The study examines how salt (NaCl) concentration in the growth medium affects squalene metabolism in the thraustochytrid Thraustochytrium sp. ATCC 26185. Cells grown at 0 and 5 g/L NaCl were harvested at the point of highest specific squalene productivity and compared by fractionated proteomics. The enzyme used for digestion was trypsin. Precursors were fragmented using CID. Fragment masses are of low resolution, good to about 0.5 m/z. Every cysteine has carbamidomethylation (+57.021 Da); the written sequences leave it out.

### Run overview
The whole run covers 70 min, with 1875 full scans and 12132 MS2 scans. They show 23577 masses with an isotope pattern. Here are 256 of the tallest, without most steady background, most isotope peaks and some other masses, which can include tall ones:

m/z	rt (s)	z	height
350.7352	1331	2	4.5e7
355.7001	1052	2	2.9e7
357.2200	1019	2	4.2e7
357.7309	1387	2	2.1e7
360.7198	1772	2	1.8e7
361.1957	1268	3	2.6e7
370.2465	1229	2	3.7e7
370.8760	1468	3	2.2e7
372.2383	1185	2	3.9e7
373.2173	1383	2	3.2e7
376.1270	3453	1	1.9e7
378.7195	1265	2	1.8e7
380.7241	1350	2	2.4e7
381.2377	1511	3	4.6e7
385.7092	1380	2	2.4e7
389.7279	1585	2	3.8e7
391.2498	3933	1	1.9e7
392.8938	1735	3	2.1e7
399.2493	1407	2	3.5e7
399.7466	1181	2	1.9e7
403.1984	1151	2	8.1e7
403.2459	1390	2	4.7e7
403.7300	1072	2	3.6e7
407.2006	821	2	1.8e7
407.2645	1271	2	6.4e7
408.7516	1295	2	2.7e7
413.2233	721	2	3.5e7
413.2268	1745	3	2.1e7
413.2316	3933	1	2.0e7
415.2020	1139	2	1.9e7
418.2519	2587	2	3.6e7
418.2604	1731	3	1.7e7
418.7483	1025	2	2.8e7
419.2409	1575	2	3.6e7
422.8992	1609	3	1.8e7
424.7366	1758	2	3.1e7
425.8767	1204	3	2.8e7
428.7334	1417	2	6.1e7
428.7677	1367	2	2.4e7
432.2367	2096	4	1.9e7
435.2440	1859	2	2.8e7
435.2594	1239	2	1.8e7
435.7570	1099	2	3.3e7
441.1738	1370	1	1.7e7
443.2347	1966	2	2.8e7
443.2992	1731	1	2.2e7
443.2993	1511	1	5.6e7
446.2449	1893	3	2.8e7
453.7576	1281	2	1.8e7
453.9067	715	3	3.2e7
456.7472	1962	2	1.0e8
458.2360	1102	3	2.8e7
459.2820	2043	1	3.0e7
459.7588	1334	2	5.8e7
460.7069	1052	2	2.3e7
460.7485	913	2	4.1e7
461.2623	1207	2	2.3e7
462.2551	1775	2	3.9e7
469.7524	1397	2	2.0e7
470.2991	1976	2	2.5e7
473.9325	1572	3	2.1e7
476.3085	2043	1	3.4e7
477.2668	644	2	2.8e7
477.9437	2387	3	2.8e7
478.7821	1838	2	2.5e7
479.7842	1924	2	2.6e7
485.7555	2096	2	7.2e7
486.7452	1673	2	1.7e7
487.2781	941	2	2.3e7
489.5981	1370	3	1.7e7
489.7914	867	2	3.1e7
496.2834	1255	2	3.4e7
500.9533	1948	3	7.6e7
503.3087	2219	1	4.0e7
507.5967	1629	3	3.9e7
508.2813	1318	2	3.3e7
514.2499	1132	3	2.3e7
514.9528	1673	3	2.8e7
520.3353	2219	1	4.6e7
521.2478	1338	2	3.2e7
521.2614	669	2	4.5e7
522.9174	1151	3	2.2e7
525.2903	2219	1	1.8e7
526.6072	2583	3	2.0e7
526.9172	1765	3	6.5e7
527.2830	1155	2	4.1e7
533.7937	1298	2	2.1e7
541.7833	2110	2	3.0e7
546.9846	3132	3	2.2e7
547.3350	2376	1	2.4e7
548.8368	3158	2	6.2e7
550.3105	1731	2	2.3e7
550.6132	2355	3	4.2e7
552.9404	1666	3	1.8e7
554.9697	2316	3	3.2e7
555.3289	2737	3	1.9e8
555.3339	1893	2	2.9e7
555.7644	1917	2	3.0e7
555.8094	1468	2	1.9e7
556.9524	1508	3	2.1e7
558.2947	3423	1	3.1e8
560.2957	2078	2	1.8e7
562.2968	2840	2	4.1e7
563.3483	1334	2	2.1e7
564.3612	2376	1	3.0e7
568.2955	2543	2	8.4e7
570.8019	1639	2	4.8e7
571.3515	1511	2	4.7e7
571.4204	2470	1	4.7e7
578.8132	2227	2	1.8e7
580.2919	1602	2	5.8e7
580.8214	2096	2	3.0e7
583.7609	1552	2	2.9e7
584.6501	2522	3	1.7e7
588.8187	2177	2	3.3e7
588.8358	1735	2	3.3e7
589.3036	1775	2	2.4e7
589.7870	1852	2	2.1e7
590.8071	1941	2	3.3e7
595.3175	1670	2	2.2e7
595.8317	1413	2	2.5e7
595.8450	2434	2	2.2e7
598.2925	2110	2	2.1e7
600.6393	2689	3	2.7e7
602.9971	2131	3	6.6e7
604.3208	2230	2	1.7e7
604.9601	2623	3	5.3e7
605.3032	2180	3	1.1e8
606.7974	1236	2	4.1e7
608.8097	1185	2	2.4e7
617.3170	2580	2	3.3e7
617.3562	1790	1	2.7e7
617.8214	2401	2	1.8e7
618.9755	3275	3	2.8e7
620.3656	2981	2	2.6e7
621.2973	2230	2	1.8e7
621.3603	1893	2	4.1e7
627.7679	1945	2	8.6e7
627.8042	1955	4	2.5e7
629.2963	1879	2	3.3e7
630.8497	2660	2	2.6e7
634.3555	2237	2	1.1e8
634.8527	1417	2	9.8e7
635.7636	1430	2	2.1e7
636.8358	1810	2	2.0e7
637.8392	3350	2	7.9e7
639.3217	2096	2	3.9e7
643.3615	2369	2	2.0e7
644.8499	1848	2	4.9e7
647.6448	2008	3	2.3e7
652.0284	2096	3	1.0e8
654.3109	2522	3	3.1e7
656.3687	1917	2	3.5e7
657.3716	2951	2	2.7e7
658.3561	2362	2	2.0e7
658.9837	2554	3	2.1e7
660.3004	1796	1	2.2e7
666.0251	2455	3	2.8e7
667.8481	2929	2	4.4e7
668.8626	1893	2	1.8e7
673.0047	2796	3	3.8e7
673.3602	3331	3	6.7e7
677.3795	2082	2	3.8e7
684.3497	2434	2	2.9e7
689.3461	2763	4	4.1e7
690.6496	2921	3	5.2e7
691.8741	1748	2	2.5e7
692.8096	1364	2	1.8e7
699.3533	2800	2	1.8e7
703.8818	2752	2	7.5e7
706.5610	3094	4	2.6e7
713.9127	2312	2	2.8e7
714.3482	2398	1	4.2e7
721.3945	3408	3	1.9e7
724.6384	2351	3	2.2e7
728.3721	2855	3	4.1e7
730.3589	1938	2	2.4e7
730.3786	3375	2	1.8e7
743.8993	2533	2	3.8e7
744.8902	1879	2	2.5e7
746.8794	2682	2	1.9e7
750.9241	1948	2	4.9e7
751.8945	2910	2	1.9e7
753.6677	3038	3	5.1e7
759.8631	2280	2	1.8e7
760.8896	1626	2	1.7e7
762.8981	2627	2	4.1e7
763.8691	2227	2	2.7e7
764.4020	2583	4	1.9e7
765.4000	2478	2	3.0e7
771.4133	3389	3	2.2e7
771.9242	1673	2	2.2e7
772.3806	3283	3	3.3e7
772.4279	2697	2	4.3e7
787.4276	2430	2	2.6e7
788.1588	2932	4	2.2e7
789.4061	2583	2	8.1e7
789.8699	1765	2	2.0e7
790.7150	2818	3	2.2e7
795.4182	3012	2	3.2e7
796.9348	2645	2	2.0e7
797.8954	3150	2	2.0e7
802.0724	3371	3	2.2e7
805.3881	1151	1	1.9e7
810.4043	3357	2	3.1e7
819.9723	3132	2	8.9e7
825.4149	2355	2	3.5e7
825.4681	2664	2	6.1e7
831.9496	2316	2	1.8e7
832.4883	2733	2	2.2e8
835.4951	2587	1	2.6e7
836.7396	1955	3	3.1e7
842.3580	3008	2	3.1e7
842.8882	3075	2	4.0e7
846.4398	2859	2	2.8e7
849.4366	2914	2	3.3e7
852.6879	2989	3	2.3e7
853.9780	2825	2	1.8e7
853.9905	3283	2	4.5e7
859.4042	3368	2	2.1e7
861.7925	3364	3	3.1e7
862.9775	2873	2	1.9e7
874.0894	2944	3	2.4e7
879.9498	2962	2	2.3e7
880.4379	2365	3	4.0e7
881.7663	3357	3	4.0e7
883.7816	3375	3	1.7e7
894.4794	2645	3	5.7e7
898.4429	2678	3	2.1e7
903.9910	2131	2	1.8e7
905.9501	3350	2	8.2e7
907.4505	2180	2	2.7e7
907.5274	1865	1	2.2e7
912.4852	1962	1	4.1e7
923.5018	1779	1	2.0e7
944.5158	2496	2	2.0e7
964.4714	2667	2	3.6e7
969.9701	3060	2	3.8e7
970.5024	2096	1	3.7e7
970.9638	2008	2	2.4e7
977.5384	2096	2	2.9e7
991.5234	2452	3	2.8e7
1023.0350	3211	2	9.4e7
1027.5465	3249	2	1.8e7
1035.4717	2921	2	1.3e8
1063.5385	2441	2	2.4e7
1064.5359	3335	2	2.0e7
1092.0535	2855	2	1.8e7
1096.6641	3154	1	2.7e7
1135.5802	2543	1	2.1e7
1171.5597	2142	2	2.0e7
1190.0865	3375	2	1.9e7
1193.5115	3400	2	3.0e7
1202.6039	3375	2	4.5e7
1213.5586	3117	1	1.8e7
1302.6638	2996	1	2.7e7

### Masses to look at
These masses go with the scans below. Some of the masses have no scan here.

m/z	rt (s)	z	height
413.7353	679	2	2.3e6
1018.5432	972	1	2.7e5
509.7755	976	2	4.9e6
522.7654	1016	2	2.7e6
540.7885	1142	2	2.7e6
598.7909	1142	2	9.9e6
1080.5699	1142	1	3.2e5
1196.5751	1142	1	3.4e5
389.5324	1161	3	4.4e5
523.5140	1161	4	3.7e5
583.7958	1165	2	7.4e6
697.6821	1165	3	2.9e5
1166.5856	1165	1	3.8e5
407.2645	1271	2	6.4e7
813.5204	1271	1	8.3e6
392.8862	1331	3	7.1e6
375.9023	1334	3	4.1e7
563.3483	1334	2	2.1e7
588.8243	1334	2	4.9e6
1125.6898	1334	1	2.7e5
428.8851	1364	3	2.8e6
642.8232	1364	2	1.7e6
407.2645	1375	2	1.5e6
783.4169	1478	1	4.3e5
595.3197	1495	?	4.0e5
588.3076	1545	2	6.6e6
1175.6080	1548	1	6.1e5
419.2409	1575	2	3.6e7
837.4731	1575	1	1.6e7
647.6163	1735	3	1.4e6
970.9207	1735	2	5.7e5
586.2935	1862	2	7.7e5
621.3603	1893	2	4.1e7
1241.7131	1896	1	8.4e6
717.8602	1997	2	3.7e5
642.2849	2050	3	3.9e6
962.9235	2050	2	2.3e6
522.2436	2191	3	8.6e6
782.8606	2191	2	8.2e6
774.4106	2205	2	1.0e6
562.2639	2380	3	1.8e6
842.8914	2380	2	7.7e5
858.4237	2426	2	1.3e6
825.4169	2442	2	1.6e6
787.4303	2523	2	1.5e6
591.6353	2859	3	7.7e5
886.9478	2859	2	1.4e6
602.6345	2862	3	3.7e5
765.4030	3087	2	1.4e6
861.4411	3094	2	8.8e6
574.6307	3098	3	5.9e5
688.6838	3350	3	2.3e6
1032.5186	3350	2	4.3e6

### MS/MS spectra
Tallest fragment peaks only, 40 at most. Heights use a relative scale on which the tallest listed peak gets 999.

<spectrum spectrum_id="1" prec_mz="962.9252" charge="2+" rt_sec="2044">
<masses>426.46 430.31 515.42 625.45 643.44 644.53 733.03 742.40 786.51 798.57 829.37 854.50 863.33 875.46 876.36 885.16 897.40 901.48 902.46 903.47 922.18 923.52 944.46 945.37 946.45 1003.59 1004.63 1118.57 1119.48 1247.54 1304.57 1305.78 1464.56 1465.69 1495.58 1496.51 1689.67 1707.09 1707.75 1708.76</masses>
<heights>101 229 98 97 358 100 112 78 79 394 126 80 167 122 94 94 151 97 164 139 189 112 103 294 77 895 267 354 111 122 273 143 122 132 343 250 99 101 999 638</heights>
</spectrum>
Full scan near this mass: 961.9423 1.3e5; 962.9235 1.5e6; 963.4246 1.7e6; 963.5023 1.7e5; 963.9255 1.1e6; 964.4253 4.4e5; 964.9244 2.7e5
Best match: LSEMCWDTCVGRPDAK
Reliability: very high
Not ruled out: none close
Fragment annotation: 430.31 = y4 | 625.45 = y6-18 | 643.44 = y6 | 644.53 = y6 iso1 | 733.03 = y12^2 | 742.40 = y7 | 798.57 = y13^2 | 863.33 = y14^2 | 897.40 = y15-18^2 | 902.46 = y8 | 922.18 = b7 | 1003.59 = y9 | 1004.63 = y9 iso1 | 1118.57 = y10 | 1119.48 = y10 iso1 | 1304.57 = y11 | 1464.56 = y12 | 1465.69 = y12 iso1 | 1495.58 = b12 | 1496.51 = b12 iso1 | 1689.67 = b14-18 | 1707.75 = b14 | 1708.76 = b14 iso1

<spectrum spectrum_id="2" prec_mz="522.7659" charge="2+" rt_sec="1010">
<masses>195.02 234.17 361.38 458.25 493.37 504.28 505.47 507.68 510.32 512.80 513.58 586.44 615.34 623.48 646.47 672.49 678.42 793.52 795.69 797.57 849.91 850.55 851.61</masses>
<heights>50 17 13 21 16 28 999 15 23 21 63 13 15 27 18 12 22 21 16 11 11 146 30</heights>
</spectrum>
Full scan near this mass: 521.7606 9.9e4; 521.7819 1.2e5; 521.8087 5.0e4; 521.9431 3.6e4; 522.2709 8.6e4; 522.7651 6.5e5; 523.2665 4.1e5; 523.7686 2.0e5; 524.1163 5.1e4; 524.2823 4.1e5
Best match: GHGFEGVVSR
Reliability: high
Not ruled out: none close
Fragment annotation: 234.17 = b3-18 | 510.32 = b5-18 | 793.52 = y7 | 850.55 = y8 | 851.61 = y8 iso1

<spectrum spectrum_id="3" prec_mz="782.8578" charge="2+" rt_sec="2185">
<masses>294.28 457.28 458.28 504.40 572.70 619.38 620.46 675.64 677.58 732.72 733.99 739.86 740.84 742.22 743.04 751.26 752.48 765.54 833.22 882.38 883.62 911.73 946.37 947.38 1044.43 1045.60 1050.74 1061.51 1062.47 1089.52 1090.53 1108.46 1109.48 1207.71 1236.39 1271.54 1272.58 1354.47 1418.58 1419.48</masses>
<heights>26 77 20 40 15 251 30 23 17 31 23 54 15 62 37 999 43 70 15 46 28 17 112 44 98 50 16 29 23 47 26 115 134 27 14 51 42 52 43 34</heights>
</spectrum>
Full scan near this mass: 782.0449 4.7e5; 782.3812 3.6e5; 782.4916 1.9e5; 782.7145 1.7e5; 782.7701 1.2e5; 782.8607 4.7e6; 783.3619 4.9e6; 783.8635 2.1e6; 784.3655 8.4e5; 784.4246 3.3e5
Best match: ARFEDLNM(ox)DYFK
Reliability: very high
Not ruled out: none close
Fragment annotation: 294.28 = y2 | 457.28 = y3 | 458.28 = y3 iso1 | 504.40 = b4 | 619.38 = b5 | 620.46 = b5 iso1 | 946.37 = y7 | 947.38 = y7 iso1 | 1044.43 = y8-17 | 1045.60 = y8-17 iso1 | 1061.51 = y8 | 1062.47 = y8 iso1 | 1108.46 = b9 | 1271.54 = b10 | 1272.58 = b10 iso1 | 1418.58 = b11 | 1419.48 = b11 iso1

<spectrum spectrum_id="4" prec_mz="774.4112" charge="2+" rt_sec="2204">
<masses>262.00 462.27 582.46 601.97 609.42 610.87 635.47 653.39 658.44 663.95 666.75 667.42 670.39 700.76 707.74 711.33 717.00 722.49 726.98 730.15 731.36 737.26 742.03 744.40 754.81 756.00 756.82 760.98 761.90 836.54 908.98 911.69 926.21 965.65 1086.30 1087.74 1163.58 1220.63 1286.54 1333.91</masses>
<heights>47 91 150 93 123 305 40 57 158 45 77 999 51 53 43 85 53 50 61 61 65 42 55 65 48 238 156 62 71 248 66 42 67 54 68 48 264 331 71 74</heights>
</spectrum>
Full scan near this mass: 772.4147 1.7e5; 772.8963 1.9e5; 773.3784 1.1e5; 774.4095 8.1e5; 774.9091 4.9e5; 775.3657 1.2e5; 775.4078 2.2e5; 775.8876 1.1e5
Best match: TILGPTENIM(ox)SISR
Reliability: very high
Not ruled out: none close
Fragment annotation: 262.00 = y2 | 462.27 = y4 | 582.46 = y10^2 | 601.97 = y11-18^2 | 609.42 = y5 | 610.87 = y11^2 | 658.44 = y12-18^2 | 667.42 = y12^2 | 722.49 = y6 | 836.54 = y7 | 965.65 = y8 | 1163.58 = y10 | 1220.63 = y11 | 1286.54 = b12

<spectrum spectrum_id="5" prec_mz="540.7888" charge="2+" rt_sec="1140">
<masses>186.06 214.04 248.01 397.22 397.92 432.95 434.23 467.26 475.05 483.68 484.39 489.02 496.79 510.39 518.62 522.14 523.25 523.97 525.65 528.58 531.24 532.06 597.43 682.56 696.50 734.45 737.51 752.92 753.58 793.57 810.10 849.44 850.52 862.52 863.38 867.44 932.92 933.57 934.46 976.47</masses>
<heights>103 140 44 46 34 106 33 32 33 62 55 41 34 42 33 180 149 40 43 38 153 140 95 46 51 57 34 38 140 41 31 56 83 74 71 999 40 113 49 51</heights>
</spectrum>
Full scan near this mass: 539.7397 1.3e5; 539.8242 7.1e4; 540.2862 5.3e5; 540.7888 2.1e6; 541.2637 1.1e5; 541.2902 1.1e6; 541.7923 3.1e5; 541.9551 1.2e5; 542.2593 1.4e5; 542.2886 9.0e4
Best match: NVNGVSYVTK
Reliability: very high
Not ruled out: none close
Fragment annotation: 186.06 = a2 | 214.04 = b2 | 467.26 = b5-17 | 484.39 = b5 | 510.39 = y4 | 597.43 = y5 | 696.50 = y6 | 734.45 = b7 | 753.58 = y7 | 849.44 = y8-18 | 850.52 = y8-17 | 867.44 = y8

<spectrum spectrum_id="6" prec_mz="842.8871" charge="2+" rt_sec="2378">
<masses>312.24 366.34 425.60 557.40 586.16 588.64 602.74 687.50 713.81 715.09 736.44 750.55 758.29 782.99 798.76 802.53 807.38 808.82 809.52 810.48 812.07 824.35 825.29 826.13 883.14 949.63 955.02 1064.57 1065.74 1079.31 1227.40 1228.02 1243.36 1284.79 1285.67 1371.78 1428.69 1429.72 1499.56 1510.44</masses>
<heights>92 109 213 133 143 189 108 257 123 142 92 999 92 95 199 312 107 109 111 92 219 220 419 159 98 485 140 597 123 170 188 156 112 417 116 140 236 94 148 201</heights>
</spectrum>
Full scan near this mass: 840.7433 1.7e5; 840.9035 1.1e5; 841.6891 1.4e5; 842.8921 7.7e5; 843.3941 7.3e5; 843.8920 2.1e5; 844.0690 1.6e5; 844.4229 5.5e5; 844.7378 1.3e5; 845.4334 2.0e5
Best match: NAAGSGYDFDVYLHR
Reliability: very high
Not ruled out: none close
Fragment annotation: 312.24 = y2 | 425.60 = y3 | 588.64 = y4 | 687.50 = y5 | 715.09 = y12^2 | 736.44 = b8 | 750.55 = y13^2 | 802.53 = y6 | 949.63 = y7 | 1064.57 = y8 | 1065.74 = y8 iso1 | 1284.79 = y10 | 1285.67 = y10 iso1 | 1371.78 = y11 | 1428.69 = y12 | 1429.72 = y12 iso1 | 1499.56 = y13

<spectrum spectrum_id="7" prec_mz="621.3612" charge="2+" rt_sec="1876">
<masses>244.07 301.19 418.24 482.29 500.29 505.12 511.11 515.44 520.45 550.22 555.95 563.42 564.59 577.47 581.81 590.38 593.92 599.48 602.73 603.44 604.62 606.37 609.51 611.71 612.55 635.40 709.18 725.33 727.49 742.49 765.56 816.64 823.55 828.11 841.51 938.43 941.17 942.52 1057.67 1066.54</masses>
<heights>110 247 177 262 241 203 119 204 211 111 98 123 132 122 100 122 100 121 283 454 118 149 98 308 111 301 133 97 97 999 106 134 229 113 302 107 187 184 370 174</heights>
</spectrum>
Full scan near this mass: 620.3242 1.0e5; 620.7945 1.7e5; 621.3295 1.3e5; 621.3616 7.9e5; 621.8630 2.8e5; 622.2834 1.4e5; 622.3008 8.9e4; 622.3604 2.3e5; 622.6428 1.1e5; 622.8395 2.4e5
Best match: LADTVQVTLGPK
Reliability: very high
Not ruled out: none close
Fragment annotation: 244.07 = y2 | 301.19 = y3 | 482.29 = b5-18 | 500.29 = b5 | 515.44 = y5 | 727.49 = b7 | 742.49 = y7 | 823.55 = y8-18 | 841.51 = y8 | 942.52 = y9 | 1057.67 = y10

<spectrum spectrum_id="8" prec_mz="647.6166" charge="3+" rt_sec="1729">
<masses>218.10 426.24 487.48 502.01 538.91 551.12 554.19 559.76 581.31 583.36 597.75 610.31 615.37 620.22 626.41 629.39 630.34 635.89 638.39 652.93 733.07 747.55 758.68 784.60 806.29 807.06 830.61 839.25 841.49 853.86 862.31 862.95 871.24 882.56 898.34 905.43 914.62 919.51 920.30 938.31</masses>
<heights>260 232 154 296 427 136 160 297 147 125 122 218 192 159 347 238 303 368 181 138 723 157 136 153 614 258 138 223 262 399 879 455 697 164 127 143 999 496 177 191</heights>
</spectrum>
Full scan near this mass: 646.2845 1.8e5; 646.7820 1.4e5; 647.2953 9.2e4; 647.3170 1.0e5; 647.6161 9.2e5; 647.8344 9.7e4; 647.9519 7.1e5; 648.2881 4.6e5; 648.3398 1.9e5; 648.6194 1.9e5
Relative to scan 1, this peptide measures about 15.99 Da heavier. Recurring here: that scan's y12^2. Moved by the same mass, divided by the ion's charge: scan 1's b7 to 938.31, y13^2 to 806.29, y14^2 to 871.24.
Best match: LSEM(ox)CWDTCVGRPDAK
Reliability: very high
Not ruled out: none close
Fragment annotation: 218.10 = y2 | 559.76 = y10^2 | 581.31 = y14^3 | 610.31 = y15^3 | 652.93 = y11^2 | 733.07 = y12^2 | 747.55 = b12-18^2 | 806.29 = y13^2 | 862.31 = b14^2 | 871.24 = y14^2 | 898.34 = b15^2 | 905.43 = y15-18^2 | 914.62 = y15^2 | 938.31 = b7

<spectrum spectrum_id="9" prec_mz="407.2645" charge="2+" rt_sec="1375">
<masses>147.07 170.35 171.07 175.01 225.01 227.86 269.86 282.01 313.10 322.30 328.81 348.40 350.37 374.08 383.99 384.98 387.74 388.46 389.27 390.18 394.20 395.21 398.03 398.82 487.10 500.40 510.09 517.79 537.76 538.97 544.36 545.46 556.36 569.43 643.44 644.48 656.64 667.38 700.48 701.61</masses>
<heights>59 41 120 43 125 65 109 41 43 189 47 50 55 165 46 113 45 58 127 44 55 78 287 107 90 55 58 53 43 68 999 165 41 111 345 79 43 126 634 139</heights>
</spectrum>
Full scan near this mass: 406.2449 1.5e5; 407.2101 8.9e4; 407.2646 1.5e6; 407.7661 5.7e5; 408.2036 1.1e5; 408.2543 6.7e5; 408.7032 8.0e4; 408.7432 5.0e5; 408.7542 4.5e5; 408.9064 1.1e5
Best match: IGVGIVQK
Reliability: very high
Not ruled out: none close
Fragment annotation: 147.07 = y1 | 171.07 = b2 | 322.30 = y6^2 | 374.08 = y3 | 398.03 = precursor-18^2 | 487.10 = y4 | 544.36 = y5 | 545.46 = y5 iso1 | 643.44 = y6 | 644.48 = y6 iso1 | 667.38 = b7 | 700.48 = y7 | 701.61 = y7 iso1

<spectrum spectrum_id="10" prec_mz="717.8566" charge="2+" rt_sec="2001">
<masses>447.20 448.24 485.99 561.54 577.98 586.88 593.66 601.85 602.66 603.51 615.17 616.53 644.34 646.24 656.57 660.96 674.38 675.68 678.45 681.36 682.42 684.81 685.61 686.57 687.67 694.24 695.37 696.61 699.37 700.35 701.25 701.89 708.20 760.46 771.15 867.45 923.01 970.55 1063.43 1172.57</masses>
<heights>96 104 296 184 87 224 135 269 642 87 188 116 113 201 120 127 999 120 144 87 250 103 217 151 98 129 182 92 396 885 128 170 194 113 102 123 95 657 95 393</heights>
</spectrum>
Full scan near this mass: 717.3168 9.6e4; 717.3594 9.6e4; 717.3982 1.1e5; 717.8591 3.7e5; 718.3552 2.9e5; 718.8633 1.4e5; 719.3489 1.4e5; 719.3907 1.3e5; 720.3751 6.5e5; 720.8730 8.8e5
Best match: YVSDPLNGM(ox)GPIR
Reliability: moderate
Not ruled out: none close
Fragment annotation: 447.20 = b4-18 | 485.99 = y9^2 | 586.88 = y11^2 | 646.24 = y6 | 760.46 = y7 | 970.55 = y9 | 1172.57 = y11

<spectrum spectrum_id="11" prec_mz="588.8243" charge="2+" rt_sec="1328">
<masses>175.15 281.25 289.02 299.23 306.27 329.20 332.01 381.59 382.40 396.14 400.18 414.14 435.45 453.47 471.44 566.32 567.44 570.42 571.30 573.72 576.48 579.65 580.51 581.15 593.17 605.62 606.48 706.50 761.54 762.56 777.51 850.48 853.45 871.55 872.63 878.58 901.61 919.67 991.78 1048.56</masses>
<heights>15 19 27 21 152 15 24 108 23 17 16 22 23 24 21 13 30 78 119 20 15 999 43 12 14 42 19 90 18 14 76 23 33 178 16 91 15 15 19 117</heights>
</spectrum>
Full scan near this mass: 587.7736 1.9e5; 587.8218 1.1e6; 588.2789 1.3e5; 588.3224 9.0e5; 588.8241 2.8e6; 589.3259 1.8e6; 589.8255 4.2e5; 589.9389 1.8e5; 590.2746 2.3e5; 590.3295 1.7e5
Best match: KGLTAISAEMR
Reliability: very high
Not ruled out: none close
Fragment annotation: 299.23 = b3 | 306.27 = y2 | 435.45 = y3 | 453.47 = b5-18 | 471.44 = b5 | 567.44 = b6-17 | 579.65 = precursor-18^2 | 706.50 = y6 | 777.51 = y7 | 871.55 = b9 | 872.63 = b9 iso1 | 878.58 = y8 | 1048.56 = y10

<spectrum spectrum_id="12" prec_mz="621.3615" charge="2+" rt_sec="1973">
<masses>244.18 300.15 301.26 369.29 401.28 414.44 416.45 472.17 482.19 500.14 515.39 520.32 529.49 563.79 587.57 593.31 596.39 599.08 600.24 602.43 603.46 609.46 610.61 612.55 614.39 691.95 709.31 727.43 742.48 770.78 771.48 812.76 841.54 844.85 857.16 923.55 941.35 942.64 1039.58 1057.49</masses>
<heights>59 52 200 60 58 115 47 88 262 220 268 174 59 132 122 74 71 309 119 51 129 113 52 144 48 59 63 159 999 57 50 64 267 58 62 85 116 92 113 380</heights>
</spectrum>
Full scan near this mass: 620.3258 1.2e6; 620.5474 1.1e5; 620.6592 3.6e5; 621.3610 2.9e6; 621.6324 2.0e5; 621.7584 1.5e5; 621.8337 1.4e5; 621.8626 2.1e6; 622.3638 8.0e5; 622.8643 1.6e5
Same precursor as scan 7, but 2 min later. Shared peaks include scan 7's b7, y2, y3, y5, y7, y8, y9 and y10.
Best match: LADTVQVTLGPK
Reliability: very high
Not ruled out: none close
Fragment annotation: 244.18 = y2 | 300.15 = b3 | 301.26 = y3 | 401.28 = b4 | 414.44 = y4 | 472.17 = y9^2 or a5 | 482.19 = b5-18 | 515.39 = y5 | 520.32 = y10-18^2 | 529.49 = y10^2 | 596.39 = y6-18 | 612.55 = precursor-18^2 | 614.39 = y6 | 709.31 = b7-18 | 727.43 = b7 | 742.48 = y7 | 841.54 = y8 | 923.55 = b9-18 | 942.64 = y9 | 1039.58 = y10-18 | 1057.49 = y10

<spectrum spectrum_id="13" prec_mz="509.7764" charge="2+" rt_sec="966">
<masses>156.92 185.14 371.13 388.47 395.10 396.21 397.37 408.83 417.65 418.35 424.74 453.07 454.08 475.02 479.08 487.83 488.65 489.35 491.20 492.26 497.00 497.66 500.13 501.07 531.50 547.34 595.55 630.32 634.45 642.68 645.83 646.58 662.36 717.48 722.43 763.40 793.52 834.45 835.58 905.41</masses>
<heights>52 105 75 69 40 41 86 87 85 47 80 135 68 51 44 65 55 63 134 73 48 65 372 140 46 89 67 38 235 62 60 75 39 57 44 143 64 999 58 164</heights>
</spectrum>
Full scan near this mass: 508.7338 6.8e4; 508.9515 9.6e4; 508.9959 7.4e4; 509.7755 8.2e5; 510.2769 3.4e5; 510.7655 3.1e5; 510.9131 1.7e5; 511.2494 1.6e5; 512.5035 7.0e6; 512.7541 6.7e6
Best match: LAAESSALEK
Reliability: high
Not ruled out: none close
Fragment annotation: 185.14 = b2 | 408.83 = y8-18^2 | 417.65 = y8^2 | 453.07 = y9^2 | 547.34 = y5 | 630.32 = b7 | 634.45 = y6 | 763.40 = y7 | 834.45 = y8 | 835.58 = y8 iso1 | 905.41 = y9

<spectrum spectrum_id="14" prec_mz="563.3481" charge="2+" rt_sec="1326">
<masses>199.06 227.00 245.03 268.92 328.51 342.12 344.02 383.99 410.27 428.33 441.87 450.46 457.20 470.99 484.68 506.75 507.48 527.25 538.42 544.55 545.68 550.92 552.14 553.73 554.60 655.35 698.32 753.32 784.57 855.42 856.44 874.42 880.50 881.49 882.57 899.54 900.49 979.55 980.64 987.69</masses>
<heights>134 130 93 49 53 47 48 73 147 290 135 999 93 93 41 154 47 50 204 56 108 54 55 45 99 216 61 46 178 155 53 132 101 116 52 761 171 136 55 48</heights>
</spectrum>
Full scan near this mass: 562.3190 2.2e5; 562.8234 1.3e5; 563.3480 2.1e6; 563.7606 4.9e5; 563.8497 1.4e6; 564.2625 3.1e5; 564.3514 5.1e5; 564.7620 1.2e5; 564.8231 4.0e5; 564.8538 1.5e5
Best match: LIDEVKPALK
Reliability: very high
Not ruled out: none close
Fragment annotation: 199.06 = a2 | 227.00 = b2 | 328.51 = y6^2 | 342.12 = b3 | 410.27 = y4-18 | 428.33 = y4 | 450.46 = y8^2 | 470.99 = b4 | 506.75 = y9^2 | 552.14 = b5-18 | 554.60 = precursor-18^2 | 655.35 = y6 | 698.32 = b6 | 784.57 = y7 | 881.49 = y8-18 | 899.54 = y8 | 900.49 = y8 iso1 | 979.55 = b9 | 980.64 = b9 iso1

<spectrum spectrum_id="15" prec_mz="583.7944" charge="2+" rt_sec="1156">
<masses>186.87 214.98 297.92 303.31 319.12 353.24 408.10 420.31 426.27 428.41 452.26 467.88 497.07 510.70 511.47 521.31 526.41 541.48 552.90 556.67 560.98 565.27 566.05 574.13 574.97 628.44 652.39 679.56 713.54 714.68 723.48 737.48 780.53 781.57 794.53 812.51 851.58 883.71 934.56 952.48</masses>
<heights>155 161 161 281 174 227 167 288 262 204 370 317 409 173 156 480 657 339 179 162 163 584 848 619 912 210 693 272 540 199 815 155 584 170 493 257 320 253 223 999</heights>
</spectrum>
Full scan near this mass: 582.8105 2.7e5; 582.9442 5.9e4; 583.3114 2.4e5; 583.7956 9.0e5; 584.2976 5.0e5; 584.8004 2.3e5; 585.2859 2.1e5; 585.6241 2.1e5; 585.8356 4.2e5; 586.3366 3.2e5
Best match: TLGTAAMTTSGR
Reliability: very high
Not ruled out: none close
Fragment annotation: 319.12 = y3 | 353.24 = y7-18^2 | 420.31 = y4 | 426.27 = b5-18 | 521.31 = y5 | 574.97 = precursor-18^2 | 628.44 = b7-18 | 652.39 = y6 | 723.48 = y7 | 794.53 = y8 | 934.56 = y10-18 | 952.48 = y10

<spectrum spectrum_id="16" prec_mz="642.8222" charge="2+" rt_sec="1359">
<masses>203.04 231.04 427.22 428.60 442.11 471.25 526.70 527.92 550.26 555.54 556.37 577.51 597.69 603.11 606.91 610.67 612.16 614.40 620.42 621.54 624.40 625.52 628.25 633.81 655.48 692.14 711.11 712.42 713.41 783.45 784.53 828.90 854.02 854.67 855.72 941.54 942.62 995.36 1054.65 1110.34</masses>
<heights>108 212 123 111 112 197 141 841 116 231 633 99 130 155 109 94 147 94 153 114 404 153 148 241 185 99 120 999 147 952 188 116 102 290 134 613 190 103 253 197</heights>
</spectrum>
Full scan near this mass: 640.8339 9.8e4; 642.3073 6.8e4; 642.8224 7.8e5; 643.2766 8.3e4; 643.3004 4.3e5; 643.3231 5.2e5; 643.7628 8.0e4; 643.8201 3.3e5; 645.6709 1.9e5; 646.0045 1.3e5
Best match: MVLSAAGVEHDR
Reliability: very high
Not ruled out: none close
Fragment annotation: 427.22 = y3 | 471.25 = y9^2 | 527.92 = y10^2 | 556.37 = y4 | 577.51 = y11^2 | 633.81 = precursor-18^2 | 655.48 = y5 | 712.42 = y6 | 713.41 = y6 iso1 | 783.45 = y7 | 784.53 = y7 iso1 | 941.54 = y9 | 942.62 = y9 iso1 | 1054.65 = y10

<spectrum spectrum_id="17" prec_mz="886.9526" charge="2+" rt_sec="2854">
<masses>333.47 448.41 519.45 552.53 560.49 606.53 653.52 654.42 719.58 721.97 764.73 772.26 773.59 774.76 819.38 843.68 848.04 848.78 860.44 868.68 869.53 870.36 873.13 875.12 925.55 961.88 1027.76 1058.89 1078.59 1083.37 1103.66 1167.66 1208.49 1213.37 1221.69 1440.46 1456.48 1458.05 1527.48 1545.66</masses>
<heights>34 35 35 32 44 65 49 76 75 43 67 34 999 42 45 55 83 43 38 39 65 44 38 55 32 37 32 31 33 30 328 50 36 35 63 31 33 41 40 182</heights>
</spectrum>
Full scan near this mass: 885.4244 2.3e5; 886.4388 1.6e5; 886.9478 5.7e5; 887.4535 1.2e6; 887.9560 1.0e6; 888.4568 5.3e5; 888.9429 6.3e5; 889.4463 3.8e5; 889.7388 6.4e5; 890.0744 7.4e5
Best match: VQPGAVEMLELSADSAR
Reliability: very high
Not ruled out: none close
Fragment annotation: 333.47 = y3 | 448.41 = y4 | 519.45 = y5 | 552.53 = b6 | 606.53 = y6 | 653.52 = a7 | 719.58 = y7 | 773.59 = y15^2 | 848.04 = y8 | 925.55 = b9 | 1167.66 = b11 | 1221.69 = y11 | 1545.66 = y15

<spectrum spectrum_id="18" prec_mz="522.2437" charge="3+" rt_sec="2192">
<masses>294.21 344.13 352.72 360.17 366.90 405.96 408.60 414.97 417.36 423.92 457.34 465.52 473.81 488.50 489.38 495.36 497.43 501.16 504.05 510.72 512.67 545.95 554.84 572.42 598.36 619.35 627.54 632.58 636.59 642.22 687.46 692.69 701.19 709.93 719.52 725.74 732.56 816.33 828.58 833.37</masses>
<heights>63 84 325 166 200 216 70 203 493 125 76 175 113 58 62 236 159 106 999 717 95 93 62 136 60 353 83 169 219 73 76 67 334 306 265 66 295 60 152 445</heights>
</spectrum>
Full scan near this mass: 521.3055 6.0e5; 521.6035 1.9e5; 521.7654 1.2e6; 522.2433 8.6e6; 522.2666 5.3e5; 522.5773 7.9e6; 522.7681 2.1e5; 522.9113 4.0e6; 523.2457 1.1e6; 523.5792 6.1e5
The same neutral mass as scan 3, at another charge and at about the same time. Recurring here: scan 3's b5, y2 and y3.
Best match: ARFEDLNM(ox)DYFK
Reliability: very high
Not ruled out: none close
Fragment annotation: 294.21 = y2 | 360.17 = y5^2 | 366.90 = b6^2 | 414.97 = b7-18^2 | 417.36 = y6^2 | 423.92 = b7^2 | 457.34 = y3 | 473.81 = y7^2 | 488.50 = b8-18^2 | 497.43 = b8^2 | 545.95 = b9-18^2 | 554.84 = b9^2 | 572.42 = y4 | 619.35 = b5 | 627.54 = b10-18^2 | 636.59 = b10^2 | 709.93 = b11^2 | 719.52 = y5 | 732.56 = b6 | 816.33 = y6-17 | 828.58 = b7-18 | 833.37 = y6

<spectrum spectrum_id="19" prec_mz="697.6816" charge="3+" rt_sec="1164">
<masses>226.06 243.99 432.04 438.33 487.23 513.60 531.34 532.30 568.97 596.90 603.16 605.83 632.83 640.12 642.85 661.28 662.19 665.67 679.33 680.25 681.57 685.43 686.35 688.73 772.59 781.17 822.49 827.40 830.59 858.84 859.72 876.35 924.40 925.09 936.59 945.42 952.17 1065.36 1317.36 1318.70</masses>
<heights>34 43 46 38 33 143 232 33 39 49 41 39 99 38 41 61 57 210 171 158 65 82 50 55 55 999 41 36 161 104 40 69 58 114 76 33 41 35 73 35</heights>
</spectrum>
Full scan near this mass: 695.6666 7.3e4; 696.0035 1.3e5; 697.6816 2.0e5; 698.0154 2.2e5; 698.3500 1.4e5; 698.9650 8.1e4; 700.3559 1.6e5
Best match: STDKVPAAGQAEGGHPNVMPK
Reliability: very high
Not ruled out: none close
Fragment annotation: 513.60 = b11^2 | 531.34 = b5 | 532.30 = b5 iso1 | 568.97 = y11^2 | 596.90 = y18^3 | 632.83 = y12^2 | 661.28 = y13^2 | 685.43 = y6 | 781.17 = y16^2 | 822.49 = y7 | 827.40 = b9 | 830.59 = y17^2 | 858.84 = b18^2 | 924.40 = b19^2 | 936.59 = y9 | 952.17 = y19^2

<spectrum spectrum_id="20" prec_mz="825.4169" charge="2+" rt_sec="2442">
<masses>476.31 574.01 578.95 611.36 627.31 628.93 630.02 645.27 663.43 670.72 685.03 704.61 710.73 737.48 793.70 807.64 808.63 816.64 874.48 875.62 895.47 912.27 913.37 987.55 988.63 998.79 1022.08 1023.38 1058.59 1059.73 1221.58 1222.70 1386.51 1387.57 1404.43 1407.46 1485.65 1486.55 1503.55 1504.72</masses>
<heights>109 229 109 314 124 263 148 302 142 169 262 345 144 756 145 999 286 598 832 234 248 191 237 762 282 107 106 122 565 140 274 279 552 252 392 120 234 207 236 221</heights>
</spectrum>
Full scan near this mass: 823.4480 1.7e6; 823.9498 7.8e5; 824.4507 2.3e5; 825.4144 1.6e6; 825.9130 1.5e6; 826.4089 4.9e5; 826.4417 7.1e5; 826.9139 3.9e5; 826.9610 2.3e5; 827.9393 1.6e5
Best match: ELGEYALHNFTEVK
Reliability: very high
Not ruled out: none close
Fragment annotation: 476.31 = y4 | 611.36 = y10^2 | 645.27 = b6-18 | 663.43 = b6 | 704.61 = y12^2 | 737.48 = y6 | 816.64 = precursor-18^2 | 874.48 = y7 | 875.62 = y7 iso1 | 895.47 = b8-18 | 913.37 = b8 | 987.55 = y8 | 988.63 = y8 iso1 | 1058.59 = y9 | 1059.73 = y9 iso1 | 1221.58 = y10 | 1386.51 = b12-18 | 1404.43 = b12 | 1407.46 = y12 | 1485.65 = b13-18 | 1486.55 = b13-18 iso1 | 1503.55 = b13 | 1504.72 = b13 iso1

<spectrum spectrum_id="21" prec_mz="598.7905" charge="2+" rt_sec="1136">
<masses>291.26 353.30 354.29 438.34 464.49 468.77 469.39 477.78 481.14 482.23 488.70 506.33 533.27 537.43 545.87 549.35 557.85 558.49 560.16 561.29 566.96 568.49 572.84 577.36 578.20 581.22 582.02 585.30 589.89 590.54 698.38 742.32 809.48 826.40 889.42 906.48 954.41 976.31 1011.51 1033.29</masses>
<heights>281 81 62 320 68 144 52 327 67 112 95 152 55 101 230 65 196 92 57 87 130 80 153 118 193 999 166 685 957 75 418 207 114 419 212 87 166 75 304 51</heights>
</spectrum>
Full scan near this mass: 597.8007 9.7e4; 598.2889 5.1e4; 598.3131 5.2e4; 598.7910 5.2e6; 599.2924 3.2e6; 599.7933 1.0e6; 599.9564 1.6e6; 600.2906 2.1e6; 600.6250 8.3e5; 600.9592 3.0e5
Best match: ANGQQLFM(ox)SGK
Reliability: very high
Not ruled out: none close
Fragment annotation: 291.26 = y3 | 353.30 = b4-18 | 438.34 = y4 | 468.77 = y8-18^2 | 477.78 = y8^2 | 481.14 = b5-18 | 482.23 = b5-17 | 506.33 = y9^2 | 585.30 = y5 | 589.89 = precursor-18^2 | 590.54 = precursor-17^2 | 698.38 = y6 | 742.32 = b7-17 | 809.48 = y7-17 | 826.40 = y7 | 889.42 = b8-17 | 906.48 = b8 | 954.41 = y8 | 976.31 = b9-17 | 1011.51 = y9

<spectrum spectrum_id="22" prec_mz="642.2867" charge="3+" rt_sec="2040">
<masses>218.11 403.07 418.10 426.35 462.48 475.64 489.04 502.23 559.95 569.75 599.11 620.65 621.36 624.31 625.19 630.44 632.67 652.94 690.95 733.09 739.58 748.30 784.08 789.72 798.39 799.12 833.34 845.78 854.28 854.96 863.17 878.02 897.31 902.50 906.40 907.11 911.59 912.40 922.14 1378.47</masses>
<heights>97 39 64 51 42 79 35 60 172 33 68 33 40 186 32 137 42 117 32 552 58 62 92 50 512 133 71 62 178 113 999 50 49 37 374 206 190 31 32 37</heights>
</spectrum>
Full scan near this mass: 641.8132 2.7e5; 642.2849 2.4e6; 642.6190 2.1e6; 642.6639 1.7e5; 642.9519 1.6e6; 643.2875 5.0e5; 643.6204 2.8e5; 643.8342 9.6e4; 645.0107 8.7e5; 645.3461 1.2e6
The same neutral mass as scan 1, at another charge and at about the same time. Recurring here: that scan's y8, y12^2, y13^2 and y14^2.
Best match: LSEMCWDTCVGRPDAK
Reliability: very high
Not ruled out: none close
Fragment annotation: 218.11 = y2 | 489.04 = y12^3 | 502.23 = y9^2 | 559.95 = y10^2 | 621.36 = b5 | 632.67 = b10-18^2 | 652.94 = y11^2 | 733.09 = y12^2 | 748.30 = b12^2 | 798.39 = y13^2 | 863.17 = y14^2 | 902.50 = y8 | 906.40 = y15^2

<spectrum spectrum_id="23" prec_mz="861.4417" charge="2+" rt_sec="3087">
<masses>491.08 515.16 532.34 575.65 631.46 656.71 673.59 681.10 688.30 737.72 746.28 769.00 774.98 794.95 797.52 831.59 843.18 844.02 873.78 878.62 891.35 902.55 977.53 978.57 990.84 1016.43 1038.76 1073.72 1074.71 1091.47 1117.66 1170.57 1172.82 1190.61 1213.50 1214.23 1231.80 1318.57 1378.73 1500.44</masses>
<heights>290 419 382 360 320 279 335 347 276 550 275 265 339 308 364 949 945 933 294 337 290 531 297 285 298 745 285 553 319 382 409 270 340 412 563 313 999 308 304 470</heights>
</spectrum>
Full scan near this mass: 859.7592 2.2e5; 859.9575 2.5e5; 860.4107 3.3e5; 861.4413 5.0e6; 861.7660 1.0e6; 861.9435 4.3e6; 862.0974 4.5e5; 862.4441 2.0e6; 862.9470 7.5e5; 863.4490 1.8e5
Best match: DDLFNTNASIVQSIGK
Reliability: very high
Not ruled out: none close
Fragment annotation: 491.08 = b4 | 532.34 = y5 | 631.46 = y6 | 688.30 = b6-18 | 746.28 = y14^2 | 831.59 = y8 | 891.35 = b8 | 902.55 = y9 | 1016.43 = y10 | 1091.47 = b10 | 1117.66 = y11 | 1190.61 = b11 | 1231.80 = y12 | 1318.57 = b12 | 1378.73 = y13

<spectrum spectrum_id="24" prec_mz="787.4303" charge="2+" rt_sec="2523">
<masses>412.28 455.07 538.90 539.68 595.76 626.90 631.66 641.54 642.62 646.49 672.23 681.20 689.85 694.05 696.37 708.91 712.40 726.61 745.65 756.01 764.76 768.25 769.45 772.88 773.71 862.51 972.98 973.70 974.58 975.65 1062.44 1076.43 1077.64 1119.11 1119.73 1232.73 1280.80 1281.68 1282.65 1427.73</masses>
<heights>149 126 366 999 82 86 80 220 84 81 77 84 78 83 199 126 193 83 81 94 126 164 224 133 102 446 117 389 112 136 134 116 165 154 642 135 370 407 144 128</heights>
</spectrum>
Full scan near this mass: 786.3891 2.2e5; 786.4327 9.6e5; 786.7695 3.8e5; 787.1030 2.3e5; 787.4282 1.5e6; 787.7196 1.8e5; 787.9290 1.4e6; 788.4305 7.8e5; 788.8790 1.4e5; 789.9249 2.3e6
Best match: VNQIGSISESIEAVK
Reliability: very high
Not ruled out: none close
Fragment annotation: 455.07 = b4 | 646.49 = y6 | 681.20 = y13^2 | 712.40 = b7 | 862.51 = y8 | 975.65 = y9 | 1062.44 = y10 | 1119.73 = y11 | 1232.73 = y12 | 1427.73 = b14

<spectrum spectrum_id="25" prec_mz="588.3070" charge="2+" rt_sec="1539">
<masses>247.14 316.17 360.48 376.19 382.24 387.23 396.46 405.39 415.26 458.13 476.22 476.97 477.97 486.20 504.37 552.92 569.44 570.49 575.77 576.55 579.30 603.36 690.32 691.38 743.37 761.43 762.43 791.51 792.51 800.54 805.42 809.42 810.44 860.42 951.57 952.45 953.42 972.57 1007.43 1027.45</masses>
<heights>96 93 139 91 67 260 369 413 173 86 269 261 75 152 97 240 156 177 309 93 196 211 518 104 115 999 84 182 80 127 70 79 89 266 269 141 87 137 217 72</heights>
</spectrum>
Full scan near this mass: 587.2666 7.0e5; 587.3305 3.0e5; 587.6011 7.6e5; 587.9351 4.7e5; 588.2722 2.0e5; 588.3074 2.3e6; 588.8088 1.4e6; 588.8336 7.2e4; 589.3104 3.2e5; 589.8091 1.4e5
Best match: APFVASGGIGDGK
Reliability: very high
Not ruled out: none close
Fragment annotation: 316.17 = b3 | 376.19 = y4 | 387.23 = a4 | 415.26 = b4 | 486.20 = b5 | 504.37 = y11^2 | 552.92 = y12^2 | 579.30 = precursor-18^2 | 603.36 = y7 | 690.32 = y8 | 691.38 = y8 iso1 | 743.37 = y9-18 | 761.43 = y9 | 762.43 = y9 iso1 | 800.54 = b9 | 860.42 = y10 | 972.57 = b11 | 1007.43 = y11

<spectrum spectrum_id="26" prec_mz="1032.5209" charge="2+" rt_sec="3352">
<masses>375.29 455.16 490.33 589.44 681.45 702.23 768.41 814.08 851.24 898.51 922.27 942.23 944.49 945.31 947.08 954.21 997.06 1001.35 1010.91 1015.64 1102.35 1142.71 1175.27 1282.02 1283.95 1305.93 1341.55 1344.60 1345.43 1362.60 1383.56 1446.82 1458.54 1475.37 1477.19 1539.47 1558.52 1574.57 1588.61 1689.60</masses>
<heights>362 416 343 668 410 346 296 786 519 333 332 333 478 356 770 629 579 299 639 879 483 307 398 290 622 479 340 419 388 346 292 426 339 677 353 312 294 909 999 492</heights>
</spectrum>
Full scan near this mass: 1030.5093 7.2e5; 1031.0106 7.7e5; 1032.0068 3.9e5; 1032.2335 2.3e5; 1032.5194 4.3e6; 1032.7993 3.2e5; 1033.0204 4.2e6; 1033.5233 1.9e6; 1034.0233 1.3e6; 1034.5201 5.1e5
Best match: NLTFTSGQEAAELLVDEAR
Reliability: high
Not ruled out: none close
Fragment annotation: 375.29 = y3 | 490.33 = y4 | 589.44 = y5 | 702.23 = y6 | 944.49 = y8 | 945.31 = y8 iso1 | 1015.64 = y9 | 1344.60 = b13-18 | 1345.43 = b13-18 iso1 | 1362.60 = b13 | 1383.56 = y13-17 | 1574.57 = b15 | 1588.61 = y15 | 1689.60 = b16

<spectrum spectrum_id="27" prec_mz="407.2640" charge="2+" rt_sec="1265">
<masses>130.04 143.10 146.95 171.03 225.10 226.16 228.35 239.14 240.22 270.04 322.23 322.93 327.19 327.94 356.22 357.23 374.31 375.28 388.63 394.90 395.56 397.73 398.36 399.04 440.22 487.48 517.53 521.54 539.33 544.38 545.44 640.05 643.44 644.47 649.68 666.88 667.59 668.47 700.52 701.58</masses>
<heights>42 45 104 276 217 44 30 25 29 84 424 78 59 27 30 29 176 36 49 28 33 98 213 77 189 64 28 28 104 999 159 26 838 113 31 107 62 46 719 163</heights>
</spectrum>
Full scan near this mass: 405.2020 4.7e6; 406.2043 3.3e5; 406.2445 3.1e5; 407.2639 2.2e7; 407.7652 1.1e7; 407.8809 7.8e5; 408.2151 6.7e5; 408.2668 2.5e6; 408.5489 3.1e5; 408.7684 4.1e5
The same precursor as scan 9, but 2 min earlier. Shared peaks include that scan's b7, y1, y3, y4, y5, y6, y6^2 and y7.
Best match: IGVGIVQK
Reliability: very high
Not ruled out: none close
Fragment annotation: 130.04 = y1-17 | 143.10 = a2 | 146.95 = y1 | 171.03 = b2 | 270.04 = b3 | 322.23 = y6^2 | 327.19 = b4 | 356.22 = y3-18 | 374.31 = y3 | 375.28 = y3 iso1 | 398.36 = precursor-18^2 | 440.22 = b5 | 487.48 = y4 | 539.33 = b6 | 544.38 = y5 | 545.44 = y5 iso1 | 643.44 = y6 | 644.47 = y6 iso1 | 667.59 = b7 | 700.52 = y7 | 701.58 = y7 iso1

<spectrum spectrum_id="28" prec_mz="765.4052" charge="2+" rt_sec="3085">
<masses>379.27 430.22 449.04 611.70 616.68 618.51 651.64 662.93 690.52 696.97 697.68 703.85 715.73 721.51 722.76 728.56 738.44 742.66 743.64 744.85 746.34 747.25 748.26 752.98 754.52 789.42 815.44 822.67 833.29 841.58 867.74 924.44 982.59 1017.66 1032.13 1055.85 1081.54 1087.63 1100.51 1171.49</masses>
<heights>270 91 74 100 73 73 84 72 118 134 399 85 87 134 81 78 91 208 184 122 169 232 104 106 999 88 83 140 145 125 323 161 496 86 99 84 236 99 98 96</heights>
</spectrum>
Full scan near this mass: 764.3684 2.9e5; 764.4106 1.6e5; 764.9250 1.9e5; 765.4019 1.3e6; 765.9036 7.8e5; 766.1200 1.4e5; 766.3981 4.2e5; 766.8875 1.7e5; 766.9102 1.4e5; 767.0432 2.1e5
Best match: FDGEVDLGPGLAALR
Reliability: very high
Not ruled out: none close
Fragment annotation: 430.22 = y4 | 449.04 = b4 | 697.68 = y7 | 754.52 = y8 | 815.44 = b8-18 | 833.29 = b8 | 867.74 = y9 | 982.59 = y10 | 1081.54 = y11 | 1100.51 = b11 | 1171.49 = b12

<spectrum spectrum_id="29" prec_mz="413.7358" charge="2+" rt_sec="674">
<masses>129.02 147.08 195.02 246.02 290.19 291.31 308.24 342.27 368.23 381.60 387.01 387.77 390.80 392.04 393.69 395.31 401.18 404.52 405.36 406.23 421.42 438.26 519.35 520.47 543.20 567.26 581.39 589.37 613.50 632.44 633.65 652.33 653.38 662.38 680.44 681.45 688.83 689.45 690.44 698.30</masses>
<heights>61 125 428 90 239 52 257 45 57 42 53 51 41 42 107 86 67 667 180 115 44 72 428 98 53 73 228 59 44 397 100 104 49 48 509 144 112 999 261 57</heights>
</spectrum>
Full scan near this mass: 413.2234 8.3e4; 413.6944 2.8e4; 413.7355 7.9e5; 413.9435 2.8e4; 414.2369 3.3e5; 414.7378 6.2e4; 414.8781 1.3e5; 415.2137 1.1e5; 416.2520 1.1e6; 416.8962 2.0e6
Best match: HGIICVK
Reliability: very high
Not ruled out: none close
Fragment annotation: 147.08 = y1 | 195.02 = b2 | 290.19 = b3-18 | 308.24 = b3 | 404.52 = precursor-18^2 | 406.23 = y3 | 421.42 = b4 | 519.35 = y4 | 520.47 = y4 iso1 | 581.39 = b5 | 632.44 = y5 | 662.38 = b6-18 | 680.44 = b6 | 681.45 = b6 iso1 | 689.45 = y6 | 690.44 = y6 iso1

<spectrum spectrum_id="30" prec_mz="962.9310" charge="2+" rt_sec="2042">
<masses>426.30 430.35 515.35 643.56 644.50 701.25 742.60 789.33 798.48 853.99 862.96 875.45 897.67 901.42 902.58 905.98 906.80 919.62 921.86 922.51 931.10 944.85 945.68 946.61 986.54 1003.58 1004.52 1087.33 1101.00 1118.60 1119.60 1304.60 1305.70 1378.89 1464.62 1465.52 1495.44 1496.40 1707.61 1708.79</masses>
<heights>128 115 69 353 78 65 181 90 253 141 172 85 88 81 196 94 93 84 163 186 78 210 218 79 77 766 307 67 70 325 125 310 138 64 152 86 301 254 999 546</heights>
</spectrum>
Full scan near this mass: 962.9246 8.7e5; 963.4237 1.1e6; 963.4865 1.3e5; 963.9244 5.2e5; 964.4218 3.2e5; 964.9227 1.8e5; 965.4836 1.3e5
Same neutral mass as scan 22, at another charge and at about the same time. Shared peaks include scan 22's y8, y13^2 and y14^2.
Best match: LSEMCWDTCVGRPDAK
Reliability: very high
Not ruled out: none close
Fragment annotation: 430.35 = y4 | 643.56 = y6 | 644.50 = y6 iso1 | 742.60 = y7 | 789.33 = b6-18 | 798.48 = y13^2 | 853.99 = y14-18^2 | 862.96 = y14^2 | 897.67 = y15-18^2 | 902.58 = y8 | 922.51 = b7 | 986.54 = y9-17 | 1003.58 = y9 | 1004.52 = y9 iso1 | 1118.60 = y10 | 1119.60 = y10 iso1 | 1304.60 = y11 | 1305.70 = y11 iso1 | 1464.62 = y12 | 1465.52 = y12 iso1 | 1495.44 = b12 | 1496.40 = b12 iso1 | 1707.61 = b14 | 1708.79 = b14 iso1

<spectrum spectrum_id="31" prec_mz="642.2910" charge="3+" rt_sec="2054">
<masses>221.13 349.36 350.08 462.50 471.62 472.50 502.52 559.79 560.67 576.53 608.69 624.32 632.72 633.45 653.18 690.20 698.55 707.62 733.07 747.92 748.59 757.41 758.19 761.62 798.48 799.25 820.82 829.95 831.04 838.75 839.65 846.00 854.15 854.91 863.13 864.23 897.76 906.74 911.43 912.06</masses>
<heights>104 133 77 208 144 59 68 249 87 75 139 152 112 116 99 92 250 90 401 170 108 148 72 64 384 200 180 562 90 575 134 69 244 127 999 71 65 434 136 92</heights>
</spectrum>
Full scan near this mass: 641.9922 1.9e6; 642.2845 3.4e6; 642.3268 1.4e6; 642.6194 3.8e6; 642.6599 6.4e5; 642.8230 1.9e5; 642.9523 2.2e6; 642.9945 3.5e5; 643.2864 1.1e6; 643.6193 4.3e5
Same precursor as scan 22 and at about the same time. Recurring here: scan 22's b12^2, y9^2, y10^2, y11^2, y12^2, y13^2, y14^2 and y15^2.
Best match: LSEMCWDTCVGRPDAK
Reliability: high
Not ruled out: none close
Fragment annotation: 502.52 = y9^2 | 559.79 = y10^2 | 632.72 = b10-18^2 | 653.18 = y11^2 | 733.07 = y12^2 | 748.59 = b12^2 | 798.48 = y13^2 | 863.13 = y14^2 | 906.74 = y15^2

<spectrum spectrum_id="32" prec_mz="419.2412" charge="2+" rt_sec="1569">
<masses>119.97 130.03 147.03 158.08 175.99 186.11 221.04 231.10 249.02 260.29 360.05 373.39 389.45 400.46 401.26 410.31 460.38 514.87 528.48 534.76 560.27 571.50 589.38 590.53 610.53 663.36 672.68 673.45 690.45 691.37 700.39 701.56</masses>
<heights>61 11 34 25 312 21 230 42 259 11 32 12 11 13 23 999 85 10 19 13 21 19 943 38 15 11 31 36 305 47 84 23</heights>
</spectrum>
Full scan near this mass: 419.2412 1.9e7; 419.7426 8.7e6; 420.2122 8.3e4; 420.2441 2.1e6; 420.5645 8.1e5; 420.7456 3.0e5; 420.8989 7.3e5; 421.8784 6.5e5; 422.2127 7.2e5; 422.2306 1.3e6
Best match: FTESLLK
Reliability: very high
Not ruled out: none close
Fragment annotation: 147.03 = y1 | 221.04 = a2 | 231.10 = b2-18 | 249.02 = b2 | 360.05 = b3-18 | 410.31 = precursor-18^2 | 460.38 = y4 | 560.27 = b5-18 | 589.38 = y5 | 590.53 = y5 iso1 | 690.45 = y6

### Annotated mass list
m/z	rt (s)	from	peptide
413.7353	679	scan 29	HGIICVK
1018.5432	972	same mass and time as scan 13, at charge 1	LAAESSALEK
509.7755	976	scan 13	LAAESSALEK
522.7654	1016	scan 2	GHGFEGVVSR
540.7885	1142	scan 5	NVNGVSYVTK
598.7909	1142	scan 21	ANGQQLFM(ox)SGK
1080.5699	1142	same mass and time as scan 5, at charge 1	NVNGVSYVTK
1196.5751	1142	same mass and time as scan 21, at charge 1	ANGQQLFM(ox)SGK
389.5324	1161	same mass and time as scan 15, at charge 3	TLGTAAMTTSGR
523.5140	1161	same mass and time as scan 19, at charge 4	STDKVPAAGQAEGGHPNVMPK
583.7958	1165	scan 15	TLGTAAMTTSGR
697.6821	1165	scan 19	STDKVPAAGQAEGGHPNVMPK
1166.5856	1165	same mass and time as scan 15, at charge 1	TLGTAAMTTSGR
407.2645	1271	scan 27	IGVGIVQK
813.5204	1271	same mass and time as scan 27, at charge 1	IGVGIVQK
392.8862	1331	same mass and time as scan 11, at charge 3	KGLTAISAEMR
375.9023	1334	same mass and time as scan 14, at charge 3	LIDEVKPALK
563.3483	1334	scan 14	LIDEVKPALK
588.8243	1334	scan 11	KGLTAISAEMR
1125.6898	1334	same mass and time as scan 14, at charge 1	LIDEVKPALK
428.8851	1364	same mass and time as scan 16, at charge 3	MVLSAAGVEHDR
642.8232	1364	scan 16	MVLSAAGVEHDR
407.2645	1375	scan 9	IGVGIVQK
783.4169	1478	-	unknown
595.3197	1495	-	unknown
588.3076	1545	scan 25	APFVASGGIGDGK
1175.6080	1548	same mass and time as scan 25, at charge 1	APFVASGGIGDGK
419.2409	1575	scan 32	FTESLLK
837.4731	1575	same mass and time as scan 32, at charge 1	FTESLLK
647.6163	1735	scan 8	LSEM(ox)CWDTCVGRPDAK
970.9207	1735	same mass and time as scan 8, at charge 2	LSEM(ox)CWDTCVGRPDAK
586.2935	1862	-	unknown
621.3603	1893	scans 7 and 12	LADTVQVTLGPK
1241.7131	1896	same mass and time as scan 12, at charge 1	LADTVQVTLGPK
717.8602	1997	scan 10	YVSDPLNGM(ox)GPIR (uncertain)
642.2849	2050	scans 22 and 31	LSEMCWDTCVGRPDAK
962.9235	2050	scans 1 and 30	LSEMCWDTCVGRPDAK
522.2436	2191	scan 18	ARFEDLNM(ox)DYFK
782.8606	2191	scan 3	ARFEDLNM(ox)DYFK
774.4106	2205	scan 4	TILGPTENIM(ox)SISR
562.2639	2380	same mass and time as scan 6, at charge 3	NAAGSGYDFDVYLHR
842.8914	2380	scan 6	NAAGSGYDFDVYLHR
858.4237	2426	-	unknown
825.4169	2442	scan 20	ELGEYALHNFTEVK
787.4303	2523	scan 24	VNQIGSISESIEAVK
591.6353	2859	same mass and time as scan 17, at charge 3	VQPGAVEMLELSADSAR
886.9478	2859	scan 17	VQPGAVEMLELSADSAR
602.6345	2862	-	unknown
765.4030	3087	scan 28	FDGEVDLGPGLAALR
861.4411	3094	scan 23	DDLFNTNASIVQSIGK
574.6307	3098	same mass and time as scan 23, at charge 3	DDLFNTNASIVQSIGK
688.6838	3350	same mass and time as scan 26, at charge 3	NLTFTSGQEAAELLVDEAR
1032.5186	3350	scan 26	NLTFTSGQEAAELLVDEAR